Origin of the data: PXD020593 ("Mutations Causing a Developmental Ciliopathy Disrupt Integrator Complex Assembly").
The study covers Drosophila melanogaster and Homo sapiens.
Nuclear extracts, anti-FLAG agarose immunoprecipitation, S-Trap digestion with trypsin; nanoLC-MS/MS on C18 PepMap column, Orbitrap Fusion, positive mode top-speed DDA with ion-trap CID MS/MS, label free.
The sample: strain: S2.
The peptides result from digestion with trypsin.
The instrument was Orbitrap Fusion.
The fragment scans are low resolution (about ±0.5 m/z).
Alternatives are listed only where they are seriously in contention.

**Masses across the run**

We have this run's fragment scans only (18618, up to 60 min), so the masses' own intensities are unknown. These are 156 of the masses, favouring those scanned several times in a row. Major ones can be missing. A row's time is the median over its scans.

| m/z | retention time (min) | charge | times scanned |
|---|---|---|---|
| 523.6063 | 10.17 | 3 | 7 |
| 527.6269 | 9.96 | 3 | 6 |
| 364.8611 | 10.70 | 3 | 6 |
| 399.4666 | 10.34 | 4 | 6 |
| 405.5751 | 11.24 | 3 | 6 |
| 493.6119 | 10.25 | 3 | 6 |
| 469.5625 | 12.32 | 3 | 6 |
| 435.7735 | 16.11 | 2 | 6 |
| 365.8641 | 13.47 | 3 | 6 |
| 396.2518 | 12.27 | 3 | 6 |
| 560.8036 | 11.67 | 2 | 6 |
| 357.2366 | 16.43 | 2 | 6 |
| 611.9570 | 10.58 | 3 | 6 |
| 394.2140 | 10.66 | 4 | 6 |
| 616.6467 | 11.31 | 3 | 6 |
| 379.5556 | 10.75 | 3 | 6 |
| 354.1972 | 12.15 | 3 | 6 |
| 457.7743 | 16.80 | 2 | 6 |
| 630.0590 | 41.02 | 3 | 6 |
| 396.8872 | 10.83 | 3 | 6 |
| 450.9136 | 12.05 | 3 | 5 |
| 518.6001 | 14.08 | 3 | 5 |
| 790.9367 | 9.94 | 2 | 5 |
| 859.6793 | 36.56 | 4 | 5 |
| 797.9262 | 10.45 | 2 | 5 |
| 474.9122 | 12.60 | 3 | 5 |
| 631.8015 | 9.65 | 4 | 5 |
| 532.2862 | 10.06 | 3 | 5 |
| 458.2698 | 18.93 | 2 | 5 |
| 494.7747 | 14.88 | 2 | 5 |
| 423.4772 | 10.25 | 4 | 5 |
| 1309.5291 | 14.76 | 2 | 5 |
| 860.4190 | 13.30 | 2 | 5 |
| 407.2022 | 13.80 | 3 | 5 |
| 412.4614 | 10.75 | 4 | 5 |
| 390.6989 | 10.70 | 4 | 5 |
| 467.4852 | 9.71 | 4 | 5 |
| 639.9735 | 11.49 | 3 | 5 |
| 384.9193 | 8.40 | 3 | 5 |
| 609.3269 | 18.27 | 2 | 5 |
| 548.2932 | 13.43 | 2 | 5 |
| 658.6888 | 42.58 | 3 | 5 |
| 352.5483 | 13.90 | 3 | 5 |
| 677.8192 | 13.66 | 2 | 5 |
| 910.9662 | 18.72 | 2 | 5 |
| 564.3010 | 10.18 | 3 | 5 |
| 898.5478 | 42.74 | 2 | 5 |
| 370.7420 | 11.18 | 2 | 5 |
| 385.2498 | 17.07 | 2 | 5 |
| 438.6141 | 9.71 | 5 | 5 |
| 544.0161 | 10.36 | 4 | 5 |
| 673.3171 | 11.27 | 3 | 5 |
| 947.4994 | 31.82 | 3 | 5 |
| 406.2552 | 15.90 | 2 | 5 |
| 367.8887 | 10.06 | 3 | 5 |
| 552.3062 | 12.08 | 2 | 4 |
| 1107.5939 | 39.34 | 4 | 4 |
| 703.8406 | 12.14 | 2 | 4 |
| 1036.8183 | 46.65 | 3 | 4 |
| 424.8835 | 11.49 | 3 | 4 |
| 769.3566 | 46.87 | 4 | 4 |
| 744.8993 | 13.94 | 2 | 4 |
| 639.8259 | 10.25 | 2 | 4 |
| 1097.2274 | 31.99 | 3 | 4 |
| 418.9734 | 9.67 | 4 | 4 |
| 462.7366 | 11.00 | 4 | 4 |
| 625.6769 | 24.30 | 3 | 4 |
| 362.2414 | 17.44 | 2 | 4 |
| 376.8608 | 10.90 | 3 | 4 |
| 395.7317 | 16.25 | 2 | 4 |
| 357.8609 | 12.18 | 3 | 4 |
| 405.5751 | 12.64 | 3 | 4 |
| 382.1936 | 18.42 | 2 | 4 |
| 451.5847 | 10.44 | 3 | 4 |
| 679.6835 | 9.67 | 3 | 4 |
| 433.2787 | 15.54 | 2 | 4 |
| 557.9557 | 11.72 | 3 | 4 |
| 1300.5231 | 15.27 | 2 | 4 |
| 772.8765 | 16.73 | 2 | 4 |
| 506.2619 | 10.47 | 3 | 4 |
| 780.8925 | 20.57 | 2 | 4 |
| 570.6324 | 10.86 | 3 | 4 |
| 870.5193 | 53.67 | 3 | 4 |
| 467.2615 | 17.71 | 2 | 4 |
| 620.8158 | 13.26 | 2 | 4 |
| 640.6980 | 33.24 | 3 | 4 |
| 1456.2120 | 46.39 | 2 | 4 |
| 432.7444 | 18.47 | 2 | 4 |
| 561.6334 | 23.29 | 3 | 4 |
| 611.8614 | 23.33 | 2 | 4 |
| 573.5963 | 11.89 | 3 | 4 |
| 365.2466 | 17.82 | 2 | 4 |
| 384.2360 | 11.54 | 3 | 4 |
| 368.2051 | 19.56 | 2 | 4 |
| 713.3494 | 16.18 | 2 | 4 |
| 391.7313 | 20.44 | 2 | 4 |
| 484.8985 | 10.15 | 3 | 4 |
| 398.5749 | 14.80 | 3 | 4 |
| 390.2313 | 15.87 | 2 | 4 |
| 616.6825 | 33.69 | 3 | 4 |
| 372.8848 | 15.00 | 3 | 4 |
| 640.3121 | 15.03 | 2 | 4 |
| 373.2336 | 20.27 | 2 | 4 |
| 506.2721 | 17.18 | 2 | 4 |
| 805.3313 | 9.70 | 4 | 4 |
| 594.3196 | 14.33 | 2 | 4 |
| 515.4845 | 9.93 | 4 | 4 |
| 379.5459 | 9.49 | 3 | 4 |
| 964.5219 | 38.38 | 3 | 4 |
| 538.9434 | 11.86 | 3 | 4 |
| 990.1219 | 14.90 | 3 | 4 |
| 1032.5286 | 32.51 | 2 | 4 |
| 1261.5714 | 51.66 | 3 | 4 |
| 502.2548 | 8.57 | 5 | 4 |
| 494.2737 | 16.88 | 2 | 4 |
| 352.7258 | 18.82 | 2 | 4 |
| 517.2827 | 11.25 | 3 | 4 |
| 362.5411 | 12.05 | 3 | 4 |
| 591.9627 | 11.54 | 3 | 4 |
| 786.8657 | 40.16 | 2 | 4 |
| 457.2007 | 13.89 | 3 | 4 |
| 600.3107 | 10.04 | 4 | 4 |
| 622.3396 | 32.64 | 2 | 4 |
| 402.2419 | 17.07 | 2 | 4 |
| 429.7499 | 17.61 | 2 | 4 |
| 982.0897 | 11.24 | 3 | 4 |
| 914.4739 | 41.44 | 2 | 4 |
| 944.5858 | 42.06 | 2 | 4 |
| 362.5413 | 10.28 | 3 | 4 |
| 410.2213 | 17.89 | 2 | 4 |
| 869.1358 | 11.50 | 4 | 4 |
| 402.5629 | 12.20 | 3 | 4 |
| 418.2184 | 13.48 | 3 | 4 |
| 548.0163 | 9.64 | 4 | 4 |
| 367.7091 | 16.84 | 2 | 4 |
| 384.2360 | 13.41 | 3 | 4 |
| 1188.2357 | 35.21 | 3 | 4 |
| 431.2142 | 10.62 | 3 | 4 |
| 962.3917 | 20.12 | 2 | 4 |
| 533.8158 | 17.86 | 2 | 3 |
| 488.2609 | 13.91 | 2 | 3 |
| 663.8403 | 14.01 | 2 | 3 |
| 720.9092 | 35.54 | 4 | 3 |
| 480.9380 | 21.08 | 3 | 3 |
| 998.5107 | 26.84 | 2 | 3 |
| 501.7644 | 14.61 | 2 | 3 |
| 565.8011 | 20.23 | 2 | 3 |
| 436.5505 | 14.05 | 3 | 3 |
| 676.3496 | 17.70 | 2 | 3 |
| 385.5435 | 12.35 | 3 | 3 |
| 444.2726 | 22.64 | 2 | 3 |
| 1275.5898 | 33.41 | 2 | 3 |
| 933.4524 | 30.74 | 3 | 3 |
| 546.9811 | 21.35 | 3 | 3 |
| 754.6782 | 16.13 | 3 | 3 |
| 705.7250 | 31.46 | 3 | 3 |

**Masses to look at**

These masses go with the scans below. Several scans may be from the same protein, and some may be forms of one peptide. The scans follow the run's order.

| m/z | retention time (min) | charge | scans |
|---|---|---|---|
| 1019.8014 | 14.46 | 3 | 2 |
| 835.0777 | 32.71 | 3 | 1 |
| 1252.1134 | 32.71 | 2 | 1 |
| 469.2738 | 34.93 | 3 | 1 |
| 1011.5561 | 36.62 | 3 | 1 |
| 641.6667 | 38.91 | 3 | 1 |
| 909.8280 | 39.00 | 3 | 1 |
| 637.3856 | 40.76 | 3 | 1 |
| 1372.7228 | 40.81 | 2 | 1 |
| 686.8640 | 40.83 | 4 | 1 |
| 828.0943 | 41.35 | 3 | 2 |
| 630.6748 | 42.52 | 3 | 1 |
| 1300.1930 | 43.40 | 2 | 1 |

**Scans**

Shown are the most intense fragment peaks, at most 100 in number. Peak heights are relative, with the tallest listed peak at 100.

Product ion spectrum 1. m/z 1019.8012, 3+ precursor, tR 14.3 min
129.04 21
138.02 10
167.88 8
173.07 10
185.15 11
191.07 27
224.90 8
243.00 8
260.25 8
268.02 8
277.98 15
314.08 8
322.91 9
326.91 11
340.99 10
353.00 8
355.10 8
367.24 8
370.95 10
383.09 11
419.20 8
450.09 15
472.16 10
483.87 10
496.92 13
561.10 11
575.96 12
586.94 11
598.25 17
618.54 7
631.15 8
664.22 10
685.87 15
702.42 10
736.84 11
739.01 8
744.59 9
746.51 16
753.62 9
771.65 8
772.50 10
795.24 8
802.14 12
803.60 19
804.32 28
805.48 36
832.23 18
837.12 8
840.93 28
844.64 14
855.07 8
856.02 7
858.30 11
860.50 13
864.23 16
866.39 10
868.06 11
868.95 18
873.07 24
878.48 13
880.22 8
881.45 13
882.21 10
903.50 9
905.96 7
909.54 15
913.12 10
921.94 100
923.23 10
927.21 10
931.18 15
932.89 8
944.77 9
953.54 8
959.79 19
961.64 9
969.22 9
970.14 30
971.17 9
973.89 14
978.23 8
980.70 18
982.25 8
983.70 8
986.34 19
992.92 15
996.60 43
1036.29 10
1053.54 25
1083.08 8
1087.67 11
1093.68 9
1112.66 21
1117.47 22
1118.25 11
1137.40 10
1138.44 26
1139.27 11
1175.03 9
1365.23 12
Assigned peaks: none made
Leading candidate: no confident match

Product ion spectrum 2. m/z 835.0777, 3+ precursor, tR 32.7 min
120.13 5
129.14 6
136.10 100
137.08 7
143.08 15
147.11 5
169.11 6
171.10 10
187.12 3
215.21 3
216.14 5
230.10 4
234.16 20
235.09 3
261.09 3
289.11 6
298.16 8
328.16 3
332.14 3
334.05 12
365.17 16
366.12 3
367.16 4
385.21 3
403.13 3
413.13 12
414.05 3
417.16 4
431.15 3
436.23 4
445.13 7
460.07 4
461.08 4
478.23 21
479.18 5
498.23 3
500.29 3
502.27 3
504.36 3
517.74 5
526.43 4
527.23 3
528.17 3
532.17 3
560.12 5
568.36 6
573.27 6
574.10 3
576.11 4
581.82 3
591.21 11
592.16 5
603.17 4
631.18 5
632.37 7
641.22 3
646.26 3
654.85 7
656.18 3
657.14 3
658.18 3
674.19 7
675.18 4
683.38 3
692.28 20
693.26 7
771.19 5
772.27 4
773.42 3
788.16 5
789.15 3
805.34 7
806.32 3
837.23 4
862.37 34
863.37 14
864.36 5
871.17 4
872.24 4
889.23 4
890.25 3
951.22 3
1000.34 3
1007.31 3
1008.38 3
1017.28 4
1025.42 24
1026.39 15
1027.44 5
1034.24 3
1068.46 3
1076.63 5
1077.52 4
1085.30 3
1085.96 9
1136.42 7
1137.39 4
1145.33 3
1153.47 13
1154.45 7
Assigned peaks:
ion	m/z
y2 +SK	234.16
y3 +M	365.17
y4 +L	478.23
y5 +I	591.21
y6 +T	692.28
y7 +L	805.34
y8 +G	862.37
y9 +Y	1025.42
y10 +Q	1153.47
y11++ +Q	641.22
y19++	1085.96
b2 +GI	171.10
b3 +Y	334.05
b4 +P	431.15
b6 +AE	631.18
b9 +DFN	1007.31
y5-H2O	573.27
b4-H2O	413.13
a2	143.08
Imm-Y	136.10
y3 isotope	366.12
b4-H2O isotope	414.05
y4 isotope	479.18
y5-H2O isotope	574.10
y5 isotope	592.16
y6 isotope	693.26
y7 isotope	806.32
y8 isotope	863.37
y9 isotope	1026.39
y10 isotope	1154.45
Leading candidate: GIYPAEDFNNTQQYGLTILMSK
ID confidence: near certain

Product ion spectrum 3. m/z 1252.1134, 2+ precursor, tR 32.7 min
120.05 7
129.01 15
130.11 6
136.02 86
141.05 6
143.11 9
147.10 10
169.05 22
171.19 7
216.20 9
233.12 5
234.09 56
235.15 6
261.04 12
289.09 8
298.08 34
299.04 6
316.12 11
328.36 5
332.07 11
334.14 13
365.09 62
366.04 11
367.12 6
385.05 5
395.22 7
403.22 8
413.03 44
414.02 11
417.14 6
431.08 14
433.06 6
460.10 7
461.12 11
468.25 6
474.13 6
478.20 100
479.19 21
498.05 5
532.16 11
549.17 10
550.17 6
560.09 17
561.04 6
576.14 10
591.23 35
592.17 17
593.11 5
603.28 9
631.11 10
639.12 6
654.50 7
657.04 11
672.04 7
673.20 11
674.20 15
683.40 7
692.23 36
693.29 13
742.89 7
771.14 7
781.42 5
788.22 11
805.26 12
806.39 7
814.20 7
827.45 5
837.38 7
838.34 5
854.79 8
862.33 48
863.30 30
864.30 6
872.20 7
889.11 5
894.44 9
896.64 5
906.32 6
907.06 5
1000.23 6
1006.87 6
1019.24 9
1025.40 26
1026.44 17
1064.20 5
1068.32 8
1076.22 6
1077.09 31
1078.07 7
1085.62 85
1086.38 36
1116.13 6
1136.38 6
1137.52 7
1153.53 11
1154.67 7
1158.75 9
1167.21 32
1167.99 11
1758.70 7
The same neutral mass as scan 2, at another charge and at about the same time. Recurring here: that scan's y4, y5, y6, y7, y8, y9, y10 and y19++.
Assigned peaks:
ion	m/z
y1 +K	147.10
y2 +S	234.09
y3 +M	365.09
y4 +L	478.20
y5 +I	591.23
y6 +T	692.23
y7 +L	805.26
y8 +G	862.33
y9 +Y	1025.40
y10 +Q	1153.53
y19++	1085.62
y20++ +Y	1167.21
b2 +GI	171.19
b3 +Y	334.14
b4 +P	431.08
b6 +AE	631.11
y1-H2O	129.01
y4-H2O	460.10
y4-NH3	461.12
y6-H2O	674.20
y7-NH3	788.22
y10-NH3	1136.38
b3-H2O	316.12
b4-H2O	413.03
a2	143.11
a4	403.22
a5	474.13
a6	603.28
Imm-F	120.05
Imm-Y	136.02
y3 isotope	366.04
b4-H2O isotope	414.02
y4 isotope	479.19
y5 isotope	592.17
y6 isotope	693.29
y7 isotope	806.39
y8 isotope	863.30
y9 isotope	1026.44
y10 isotope	1154.67
Leading candidate: GIYPAEDFNNTQQYGLTILMSK
ID confidence: near certain

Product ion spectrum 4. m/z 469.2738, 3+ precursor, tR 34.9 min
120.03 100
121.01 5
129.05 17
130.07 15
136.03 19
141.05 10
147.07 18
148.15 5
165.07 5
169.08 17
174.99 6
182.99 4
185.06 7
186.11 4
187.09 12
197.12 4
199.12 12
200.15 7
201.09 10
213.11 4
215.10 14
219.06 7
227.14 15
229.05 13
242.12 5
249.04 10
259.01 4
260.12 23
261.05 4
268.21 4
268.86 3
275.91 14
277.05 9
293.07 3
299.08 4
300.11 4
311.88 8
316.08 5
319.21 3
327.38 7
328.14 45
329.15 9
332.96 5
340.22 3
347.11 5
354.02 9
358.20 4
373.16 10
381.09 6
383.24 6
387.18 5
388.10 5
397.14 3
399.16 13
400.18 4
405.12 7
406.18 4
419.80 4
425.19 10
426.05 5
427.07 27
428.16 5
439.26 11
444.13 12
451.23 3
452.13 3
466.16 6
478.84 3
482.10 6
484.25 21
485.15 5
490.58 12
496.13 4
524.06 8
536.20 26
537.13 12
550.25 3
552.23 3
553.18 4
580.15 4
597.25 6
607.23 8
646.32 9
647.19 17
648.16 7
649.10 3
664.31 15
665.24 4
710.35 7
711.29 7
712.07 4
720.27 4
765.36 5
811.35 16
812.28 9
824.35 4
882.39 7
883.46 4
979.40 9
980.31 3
Assigned peaks:
ion	m/z
y1 +K	147.07
y2 +L	260.12
y3 +L	373.16
y4 +Y	536.20
y5 +Q	664.31
y6 +F	811.35
y7 +A	882.39
y8 +P	979.40
y8++	490.58
b2 +VD	215.10
b3 +L	328.14
y1-H2O	129.05
y2-H2O	242.12
y5-H2O	646.32
a4	399.16
y3++ or a2	187.09
Imm-F	120.03
Imm-Y	136.03
y4 isotope	537.13
y5 isotope	665.24
y6 isotope	812.28
y7 isotope	883.46
y8 isotope	980.31
Leading candidate: VDLVPAFQYLLK
ID confidence: near certain

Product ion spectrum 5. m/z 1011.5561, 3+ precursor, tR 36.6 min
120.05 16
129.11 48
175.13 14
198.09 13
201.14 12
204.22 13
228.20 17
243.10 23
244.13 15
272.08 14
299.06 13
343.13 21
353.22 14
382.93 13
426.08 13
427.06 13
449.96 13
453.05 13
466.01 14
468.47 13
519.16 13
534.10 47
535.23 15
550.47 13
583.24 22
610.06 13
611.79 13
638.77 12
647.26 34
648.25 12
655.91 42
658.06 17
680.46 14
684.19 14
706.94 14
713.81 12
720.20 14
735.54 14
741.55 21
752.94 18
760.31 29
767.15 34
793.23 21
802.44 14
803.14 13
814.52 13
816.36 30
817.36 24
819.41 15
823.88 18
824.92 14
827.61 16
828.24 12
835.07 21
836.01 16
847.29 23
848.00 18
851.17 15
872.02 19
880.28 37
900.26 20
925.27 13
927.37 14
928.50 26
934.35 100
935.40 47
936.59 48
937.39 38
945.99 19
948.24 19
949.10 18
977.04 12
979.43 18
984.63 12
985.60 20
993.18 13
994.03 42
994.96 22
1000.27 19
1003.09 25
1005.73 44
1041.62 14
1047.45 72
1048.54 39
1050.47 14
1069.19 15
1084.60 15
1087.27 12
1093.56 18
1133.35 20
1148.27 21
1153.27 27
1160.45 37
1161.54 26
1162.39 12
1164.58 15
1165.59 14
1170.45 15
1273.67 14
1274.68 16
Assigned peaks:
ion	m/z
y4	534.10
y5 +L	647.26
y6 +I	760.31
y7 +S	847.29
y8 +S	934.35
y9 +L	1047.45
y10 +I	1160.45
y11 +I	1273.67
y15++	872.02
y17++ +KV	985.60
b8	948.24
b13++	767.15
b14++ +V	816.36
b15++ +Q	880.28
b16++ +I	936.59
b19++ +ILS	1093.56
b19-H2O++	1084.60
parent-H2O+++	1005.73
Imm-F	120.05
y4 isotope	535.23
y5 isotope	648.25
y8 isotope	935.40
y9 isotope	1048.54
y10 isotope	1161.54
Leading candidate: VKDFC(cam)ANLDKVNQVQIILSSILPYVR
ID confidence: near certain

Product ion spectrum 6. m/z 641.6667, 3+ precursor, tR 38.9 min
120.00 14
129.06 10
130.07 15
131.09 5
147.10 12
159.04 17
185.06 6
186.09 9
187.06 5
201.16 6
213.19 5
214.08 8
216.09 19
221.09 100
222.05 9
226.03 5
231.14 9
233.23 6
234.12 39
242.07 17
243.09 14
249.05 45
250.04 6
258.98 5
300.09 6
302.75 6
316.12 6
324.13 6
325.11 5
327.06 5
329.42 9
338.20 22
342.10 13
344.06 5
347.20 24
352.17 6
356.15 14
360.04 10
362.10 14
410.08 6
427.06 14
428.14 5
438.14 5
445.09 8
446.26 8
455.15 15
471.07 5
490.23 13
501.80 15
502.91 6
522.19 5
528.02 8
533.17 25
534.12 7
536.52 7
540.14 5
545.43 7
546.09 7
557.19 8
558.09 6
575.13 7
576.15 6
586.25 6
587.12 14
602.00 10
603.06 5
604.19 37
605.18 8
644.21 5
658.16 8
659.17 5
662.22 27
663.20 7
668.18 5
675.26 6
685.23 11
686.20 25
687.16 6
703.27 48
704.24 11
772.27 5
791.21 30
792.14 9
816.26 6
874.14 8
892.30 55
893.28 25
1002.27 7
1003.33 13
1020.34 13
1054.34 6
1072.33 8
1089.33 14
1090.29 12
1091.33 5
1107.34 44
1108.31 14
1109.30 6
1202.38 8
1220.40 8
Assigned peaks:
ion	m/z
y1 +K	147.10
y2 +S	234.12
y3 +L	347.20
y4 +W	533.17
y5 +E	662.22
y6 +E	791.21
y7 +T	892.30
y8 +Q	1020.34
y9 +S	1107.34
b2 +TF	249.05
b3 +L	362.10
b4 +Q	490.23
b5 +N	604.19
b6 +V	703.27
b7 +L	816.26
y1-H2O	129.06
y1-NH3	130.07
y2-H2O	216.09
y5-H2O	644.21
y8-NH3	1003.33
y8-H2O++	501.80
b3-H2O	344.06
b5-H2O	586.25
b5-NH3	587.12
b6-H2O	685.23
b6-NH3	686.20
a2	221.09
a6	675.26
Imm-F	120.00
Imm-W	159.04
y4 isotope	534.12
b5 isotope	605.18
y5 isotope	663.20
b6-NH3 isotope	687.16
b6 isotope	704.24
y6 isotope	792.14
y7 isotope	893.28
y9 isotope	1108.31
Leading candidate: TFLQNVLSQTEEWLSK
ID confidence: near certain

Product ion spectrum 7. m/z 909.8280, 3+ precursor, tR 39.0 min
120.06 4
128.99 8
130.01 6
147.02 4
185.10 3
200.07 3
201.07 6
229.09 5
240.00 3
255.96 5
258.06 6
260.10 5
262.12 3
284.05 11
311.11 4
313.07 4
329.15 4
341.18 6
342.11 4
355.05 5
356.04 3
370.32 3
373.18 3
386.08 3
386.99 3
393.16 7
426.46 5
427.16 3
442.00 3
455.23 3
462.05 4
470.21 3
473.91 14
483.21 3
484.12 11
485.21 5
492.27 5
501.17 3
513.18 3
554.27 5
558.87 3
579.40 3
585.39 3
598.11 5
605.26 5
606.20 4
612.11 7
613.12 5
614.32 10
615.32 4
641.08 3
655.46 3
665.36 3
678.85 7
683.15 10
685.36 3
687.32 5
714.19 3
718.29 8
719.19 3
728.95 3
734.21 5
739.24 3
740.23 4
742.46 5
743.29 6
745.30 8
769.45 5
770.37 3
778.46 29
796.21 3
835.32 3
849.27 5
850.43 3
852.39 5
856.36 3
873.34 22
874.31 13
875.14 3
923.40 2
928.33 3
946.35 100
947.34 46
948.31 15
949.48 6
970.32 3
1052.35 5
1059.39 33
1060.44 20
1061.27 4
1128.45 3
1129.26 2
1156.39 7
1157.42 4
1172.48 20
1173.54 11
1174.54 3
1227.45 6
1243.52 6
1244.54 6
Assigned peaks:
ion	m/z
y5	605.26
y6 +I	718.29
y7 +M	849.27
y8 +P	946.35
y8++	473.91
y9 +I	1059.39
y10 +I	1172.48
b3 +KLV	341.18
b4 +E	470.21
b5 +Q	598.11
b6 +F	745.30
b8 +GA	873.34
b9 +P	970.32
b10 +W	1156.39
b11 +A	1227.45
b11++	614.32
b14++ +EQA	778.46
a3	313.07
y6 isotope	719.19
y7 isotope	850.43
b8 isotope	874.31
y8 isotope	947.34
y9 isotope	1060.44
b10 isotope	1157.42
y10 isotope	1173.54
Leading candidate: KLVEQFGAPWAEQAIIPMILVMSR
ID confidence: near certain

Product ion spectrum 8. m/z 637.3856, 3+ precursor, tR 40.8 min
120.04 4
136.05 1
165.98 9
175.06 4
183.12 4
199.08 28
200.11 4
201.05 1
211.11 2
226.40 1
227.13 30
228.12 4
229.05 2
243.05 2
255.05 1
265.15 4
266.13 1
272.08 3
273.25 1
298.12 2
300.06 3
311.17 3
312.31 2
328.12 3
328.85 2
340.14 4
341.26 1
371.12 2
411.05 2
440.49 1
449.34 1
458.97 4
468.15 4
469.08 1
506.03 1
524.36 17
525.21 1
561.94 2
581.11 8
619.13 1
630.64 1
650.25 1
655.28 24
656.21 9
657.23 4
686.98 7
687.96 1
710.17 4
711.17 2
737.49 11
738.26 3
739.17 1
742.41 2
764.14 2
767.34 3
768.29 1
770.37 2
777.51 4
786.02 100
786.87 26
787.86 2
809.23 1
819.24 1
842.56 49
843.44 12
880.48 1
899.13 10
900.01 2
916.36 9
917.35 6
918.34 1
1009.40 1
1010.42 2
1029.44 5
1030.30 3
Assigned peaks:
ion	m/z
y1 +R	175.06
y6	655.28
y6++	328.12
y11++	581.11
y13++ +VL	686.98
y14++ +T	737.49
y15++ +P	786.02
y16++ +L	842.56
y17++ +L	899.13
b2 +LL	227.13
b3 +L	340.14
y9-H2O	916.36
a2	199.08
y10++ or b10++	524.36
y6 isotope	656.21
y9-H2O isotope	917.35
Leading candidate: LLLPTVLLLAADPVANVR and a sodium ion in place of a proton (+21.982 Da), position not fixed by the fragments
ID confidence: very likely

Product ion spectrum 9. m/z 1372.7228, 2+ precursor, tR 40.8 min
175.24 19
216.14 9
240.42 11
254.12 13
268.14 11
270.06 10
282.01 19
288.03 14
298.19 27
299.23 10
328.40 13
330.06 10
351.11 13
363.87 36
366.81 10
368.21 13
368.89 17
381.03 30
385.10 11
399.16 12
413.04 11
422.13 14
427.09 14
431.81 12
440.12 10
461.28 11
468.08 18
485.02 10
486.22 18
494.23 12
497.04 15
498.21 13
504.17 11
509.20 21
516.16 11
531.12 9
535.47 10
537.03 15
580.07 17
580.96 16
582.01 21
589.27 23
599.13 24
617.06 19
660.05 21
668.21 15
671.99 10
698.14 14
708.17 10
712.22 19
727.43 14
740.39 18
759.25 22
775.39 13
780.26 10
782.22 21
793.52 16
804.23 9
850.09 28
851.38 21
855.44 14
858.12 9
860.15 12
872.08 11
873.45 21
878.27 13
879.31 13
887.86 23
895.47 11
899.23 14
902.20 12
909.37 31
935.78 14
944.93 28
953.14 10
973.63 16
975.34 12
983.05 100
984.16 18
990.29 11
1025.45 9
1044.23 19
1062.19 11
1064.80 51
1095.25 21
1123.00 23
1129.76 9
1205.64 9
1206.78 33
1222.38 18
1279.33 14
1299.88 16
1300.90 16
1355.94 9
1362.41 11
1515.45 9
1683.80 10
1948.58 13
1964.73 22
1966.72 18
Assigned peaks:
ion	m/z
y2 +LR	288.03
y6	759.25
y7 +N	873.45
y14	1683.80
y17++ +PIA	983.05
y18++ +Y	1064.80
b5	504.17
b6 +L	617.06
b7 +Y	780.26
b9 +PI	990.29
y2-H2O	270.06
b6-H2O	599.13
a6	589.27
y3-NH3 or b4-H2O	399.16
Leading candidate: SVDDSLYPIAVLIDELKNEDVQLR
ID confidence: very likely

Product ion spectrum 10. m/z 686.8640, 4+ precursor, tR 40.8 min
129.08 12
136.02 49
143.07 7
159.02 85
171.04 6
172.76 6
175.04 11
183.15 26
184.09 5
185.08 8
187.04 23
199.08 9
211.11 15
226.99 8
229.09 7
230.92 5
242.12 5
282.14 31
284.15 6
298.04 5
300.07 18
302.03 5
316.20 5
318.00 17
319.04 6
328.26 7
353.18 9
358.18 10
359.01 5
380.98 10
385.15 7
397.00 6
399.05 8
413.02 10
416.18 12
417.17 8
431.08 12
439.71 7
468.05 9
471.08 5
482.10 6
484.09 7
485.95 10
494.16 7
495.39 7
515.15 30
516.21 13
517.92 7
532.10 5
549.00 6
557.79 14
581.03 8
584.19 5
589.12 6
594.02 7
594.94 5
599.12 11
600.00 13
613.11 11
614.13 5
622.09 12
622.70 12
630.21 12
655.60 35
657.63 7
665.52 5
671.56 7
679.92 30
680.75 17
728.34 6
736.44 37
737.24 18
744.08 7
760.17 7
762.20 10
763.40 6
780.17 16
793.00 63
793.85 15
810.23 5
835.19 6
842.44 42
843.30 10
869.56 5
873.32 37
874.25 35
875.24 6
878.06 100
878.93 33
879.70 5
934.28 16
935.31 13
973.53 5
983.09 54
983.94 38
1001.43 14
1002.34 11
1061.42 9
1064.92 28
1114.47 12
The same neutral mass as scan 9, at another charge and at about the same time. The peaks in common include that scan's b7, y7, y17++ and y18++.
Assigned peaks:
ion	m/z
y1 +R	175.04
y3 +QL	416.18
y4 +V	515.15
y5 +D	630.21
y7 +NE	873.32
y8 +K	1001.43
y9 +L	1114.47
y9++	557.79
y11++ +DE	679.92
y12++ +I	736.44
y13++ +L	793.00
y14++ +V	842.44
y15++ +A	878.06
y16++ +I	934.28
y17++ +P	983.09
y17+++	655.60
y18++ +Y	1064.92
b2 +SV	187.04
b3 +D	302.03
b7	780.17
b10 +PIA	1061.42
b6-H2O	599.12
b7-H2O	762.20
a2	159.02
b4-H2O or y3-NH3	399.05
Imm-Y	136.02
y4 isotope	516.21
Leading candidate: SVDDSLYPIAVLIDELKNEDVQLR
ID confidence: near certain

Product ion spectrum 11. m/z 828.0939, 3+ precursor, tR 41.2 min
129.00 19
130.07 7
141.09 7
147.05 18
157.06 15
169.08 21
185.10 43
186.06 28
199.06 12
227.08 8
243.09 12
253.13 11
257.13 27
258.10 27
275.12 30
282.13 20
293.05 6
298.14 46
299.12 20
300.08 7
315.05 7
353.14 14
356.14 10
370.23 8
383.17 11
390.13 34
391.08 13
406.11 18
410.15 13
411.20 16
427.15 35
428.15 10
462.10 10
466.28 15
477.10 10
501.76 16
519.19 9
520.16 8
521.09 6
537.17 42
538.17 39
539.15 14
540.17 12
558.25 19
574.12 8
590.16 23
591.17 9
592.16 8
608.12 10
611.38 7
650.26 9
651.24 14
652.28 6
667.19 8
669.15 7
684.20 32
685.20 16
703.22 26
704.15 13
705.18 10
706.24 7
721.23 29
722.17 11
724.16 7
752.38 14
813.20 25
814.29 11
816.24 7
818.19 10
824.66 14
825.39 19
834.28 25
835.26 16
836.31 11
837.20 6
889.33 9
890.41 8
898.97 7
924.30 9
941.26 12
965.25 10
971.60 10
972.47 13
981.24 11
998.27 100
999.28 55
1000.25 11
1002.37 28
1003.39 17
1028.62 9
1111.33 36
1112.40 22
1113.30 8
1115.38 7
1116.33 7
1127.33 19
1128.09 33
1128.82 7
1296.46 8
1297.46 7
Assigned peaks:
ion	m/z
y1 +K	147.05
y2 +Q	275.12
y3 +D	390.13
y4 +F	537.17
y5 +F	684.20
y6 +E	813.20
y7 +Q	941.26
y8 +G	998.27
y9 +L	1111.33
y11 +GQ	1296.46
b2 +LA	185.10
b3 +I	298.14
b4 +I	411.20
b6 +EY	703.22
b7 +M	834.28
b9 +PA	1002.37
b10 +L	1115.38
y1-H2O	129.00
y5-NH3	667.19
y7-NH3	924.30
a2	157.06
a4	383.17
y3 isotope	391.08
y5 isotope	685.20
b6 isotope	704.15
y6 isotope	814.29
b7 isotope	835.26
y8 isotope	999.28
b9 isotope	1003.39
y9 isotope	1112.40
y11 isotope	1297.46
Leading candidate: LAIIEYMPALAGQLGQEFFDQK
ID confidence: near certain

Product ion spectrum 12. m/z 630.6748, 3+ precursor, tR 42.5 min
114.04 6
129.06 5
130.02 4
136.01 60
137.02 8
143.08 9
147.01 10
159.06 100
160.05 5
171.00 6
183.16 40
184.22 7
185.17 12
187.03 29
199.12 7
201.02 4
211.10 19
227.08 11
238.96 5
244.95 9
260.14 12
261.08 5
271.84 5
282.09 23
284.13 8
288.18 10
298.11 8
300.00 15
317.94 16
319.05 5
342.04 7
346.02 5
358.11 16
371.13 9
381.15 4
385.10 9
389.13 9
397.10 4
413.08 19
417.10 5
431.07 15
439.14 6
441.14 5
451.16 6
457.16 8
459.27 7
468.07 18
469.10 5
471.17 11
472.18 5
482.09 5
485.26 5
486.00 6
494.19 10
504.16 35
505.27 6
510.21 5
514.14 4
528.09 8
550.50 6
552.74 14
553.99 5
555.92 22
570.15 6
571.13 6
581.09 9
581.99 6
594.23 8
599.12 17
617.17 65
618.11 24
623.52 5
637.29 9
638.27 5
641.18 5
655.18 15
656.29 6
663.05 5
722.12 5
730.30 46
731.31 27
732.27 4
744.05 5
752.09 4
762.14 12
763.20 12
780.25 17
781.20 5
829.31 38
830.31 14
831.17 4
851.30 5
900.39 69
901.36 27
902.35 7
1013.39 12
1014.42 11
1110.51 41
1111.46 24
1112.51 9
Compared with scan 10, this peptide measures about 854.42 Da lighter. The peaks in common include that scan's b2 and b7. Moved by the same mass, divided by the ion's charge: that scan's y8 to 147.01 (y1 here), y9 to 260.14 (y2 here), y17++ to 555.92 (y10++ here).
Assigned peaks:
ion	m/z
y1 +K	147.01
y2 +L	260.14
y3 +E	389.13
y4 +D	504.16
y6 +LI	730.30
y7 +V	829.31
y8 +A	900.39
y9 +I	1013.39
y10 +P	1110.51
y10++	555.92
b2 +SV	187.03
b4 +DD	417.10
b7 +SLY	780.25
b8++ +P	439.14
y3-H2O	371.13
b6-H2O	599.12
b7-H2O	762.14
a2	159.06
b6 or y5	617.17
y11++ or b12++	637.29
Imm-Y	136.01
y4 isotope	505.27
y6 isotope	731.31
b7 isotope	781.20
y7 isotope	830.31
y8 isotope	901.36
y10 isotope	1111.46
Leading candidate: SVDDSLYPIAVLIDELK
ID confidence: near certain

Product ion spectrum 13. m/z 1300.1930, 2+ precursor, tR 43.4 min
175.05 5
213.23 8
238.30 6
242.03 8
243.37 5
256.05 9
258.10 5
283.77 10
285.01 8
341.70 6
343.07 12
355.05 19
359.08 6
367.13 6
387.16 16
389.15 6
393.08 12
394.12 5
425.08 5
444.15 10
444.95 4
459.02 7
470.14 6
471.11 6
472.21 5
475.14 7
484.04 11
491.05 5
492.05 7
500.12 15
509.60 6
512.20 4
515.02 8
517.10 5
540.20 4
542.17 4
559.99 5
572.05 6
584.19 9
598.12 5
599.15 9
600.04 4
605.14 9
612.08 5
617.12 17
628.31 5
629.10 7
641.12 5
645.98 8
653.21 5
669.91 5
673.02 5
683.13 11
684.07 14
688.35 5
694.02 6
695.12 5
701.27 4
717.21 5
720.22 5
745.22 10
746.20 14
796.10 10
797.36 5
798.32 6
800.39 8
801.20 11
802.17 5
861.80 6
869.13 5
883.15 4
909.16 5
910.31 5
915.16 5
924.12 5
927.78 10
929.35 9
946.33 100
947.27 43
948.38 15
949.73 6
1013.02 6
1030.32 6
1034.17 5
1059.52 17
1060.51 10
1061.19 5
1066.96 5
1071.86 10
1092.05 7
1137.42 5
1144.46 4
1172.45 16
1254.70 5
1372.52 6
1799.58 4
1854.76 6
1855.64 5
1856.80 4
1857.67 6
Relative to scan 7, the neutral mass is about 128.09 Da lighter. Recurring here: scan 7's y5, y8, y9 and y10. Shifted by that mass: scan 7's b5 to 470.14 (b4 here), b6 to 617.12 (b5 here), b8 to 745.22 (b7 here).
Assigned peaks:
ion	m/z
y1 +R	175.05
y3 +MS	393.08
y4 +V	492.05
y5 +L	605.14
y8 +PMI	946.33
y9 +I	1059.52
y10 +I	1172.45
y16	1854.76
y16++	927.78
b4	470.14
b5 +F	617.12
b7 +GA	745.22
y4-NH3	475.14
y6-NH3	701.27
y8-NH3	929.35
b5-H2O	599.15
a7	717.21
b5-H2O isotope	600.04
y8 isotope	947.27
y9 isotope	1060.51
y16 isotope	1855.64
Leading candidate: LVEQFGAPWAEQAIIPMILVMSR
ID confidence: near certain

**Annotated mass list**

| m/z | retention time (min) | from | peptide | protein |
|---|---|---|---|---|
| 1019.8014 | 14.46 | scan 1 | unlabelled | - |
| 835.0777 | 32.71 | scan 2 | GIYPAEDFNNTQQYGLTILMSK | mad2 |
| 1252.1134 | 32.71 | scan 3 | GIYPAEDFNNTQQYGLTILMSK | mad2 |
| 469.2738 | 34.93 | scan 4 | VDLVPAFQYLLK | Pp2A-29B |
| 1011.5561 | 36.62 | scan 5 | VKDFC(cam)ANLDKVNQVQIILSSILPYVR | Pp2A-29B |
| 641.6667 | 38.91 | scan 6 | TFLQNVLSQTEEWLSK | mad2 |
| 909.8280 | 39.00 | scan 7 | KLVEQFGAPWAEQAIIPMILVMSR | Pp2A-29B |
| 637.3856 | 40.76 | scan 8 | LLLPTVLLLAADPVANVR + a sodium ion in place of a proton (+21.982 Da) (site open) | Pp2A-29B |
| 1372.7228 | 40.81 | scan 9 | SVDDSLYPIAVLIDELKNEDVQLR | Pp2A-29B |
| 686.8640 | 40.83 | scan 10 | SVDDSLYPIAVLIDELKNEDVQLR | Pp2A-29B |
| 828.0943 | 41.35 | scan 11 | LAIIEYMPALAGQLGQEFFDQK | Pp2A-29B |
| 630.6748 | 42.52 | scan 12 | SVDDSLYPIAVLIDELK | Pp2A-29B |
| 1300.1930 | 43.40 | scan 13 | LVEQFGAPWAEQAIIPMILVMSR | Pp2A-29B |

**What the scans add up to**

- Scans 2, 3 and 6: 2 peptides of Mitotic spindle assembly checkpoint protein MAD2A (mad2, Q9VRQ2). These scans cover residues 36-57 and 63-78 of its 207 residues.
- Scans 4, 5, 7, 8, 9, 10, 11, 12 and 13: 8 peptides of Serine/threonine-protein phosphatase PP2A 65 kDa regulatory subunit (Pp2A-29B, P36179). These scans cover residues 7-30, 283-294, 308-333, 423-444, 470-493 and 522-539 of its 591 residues.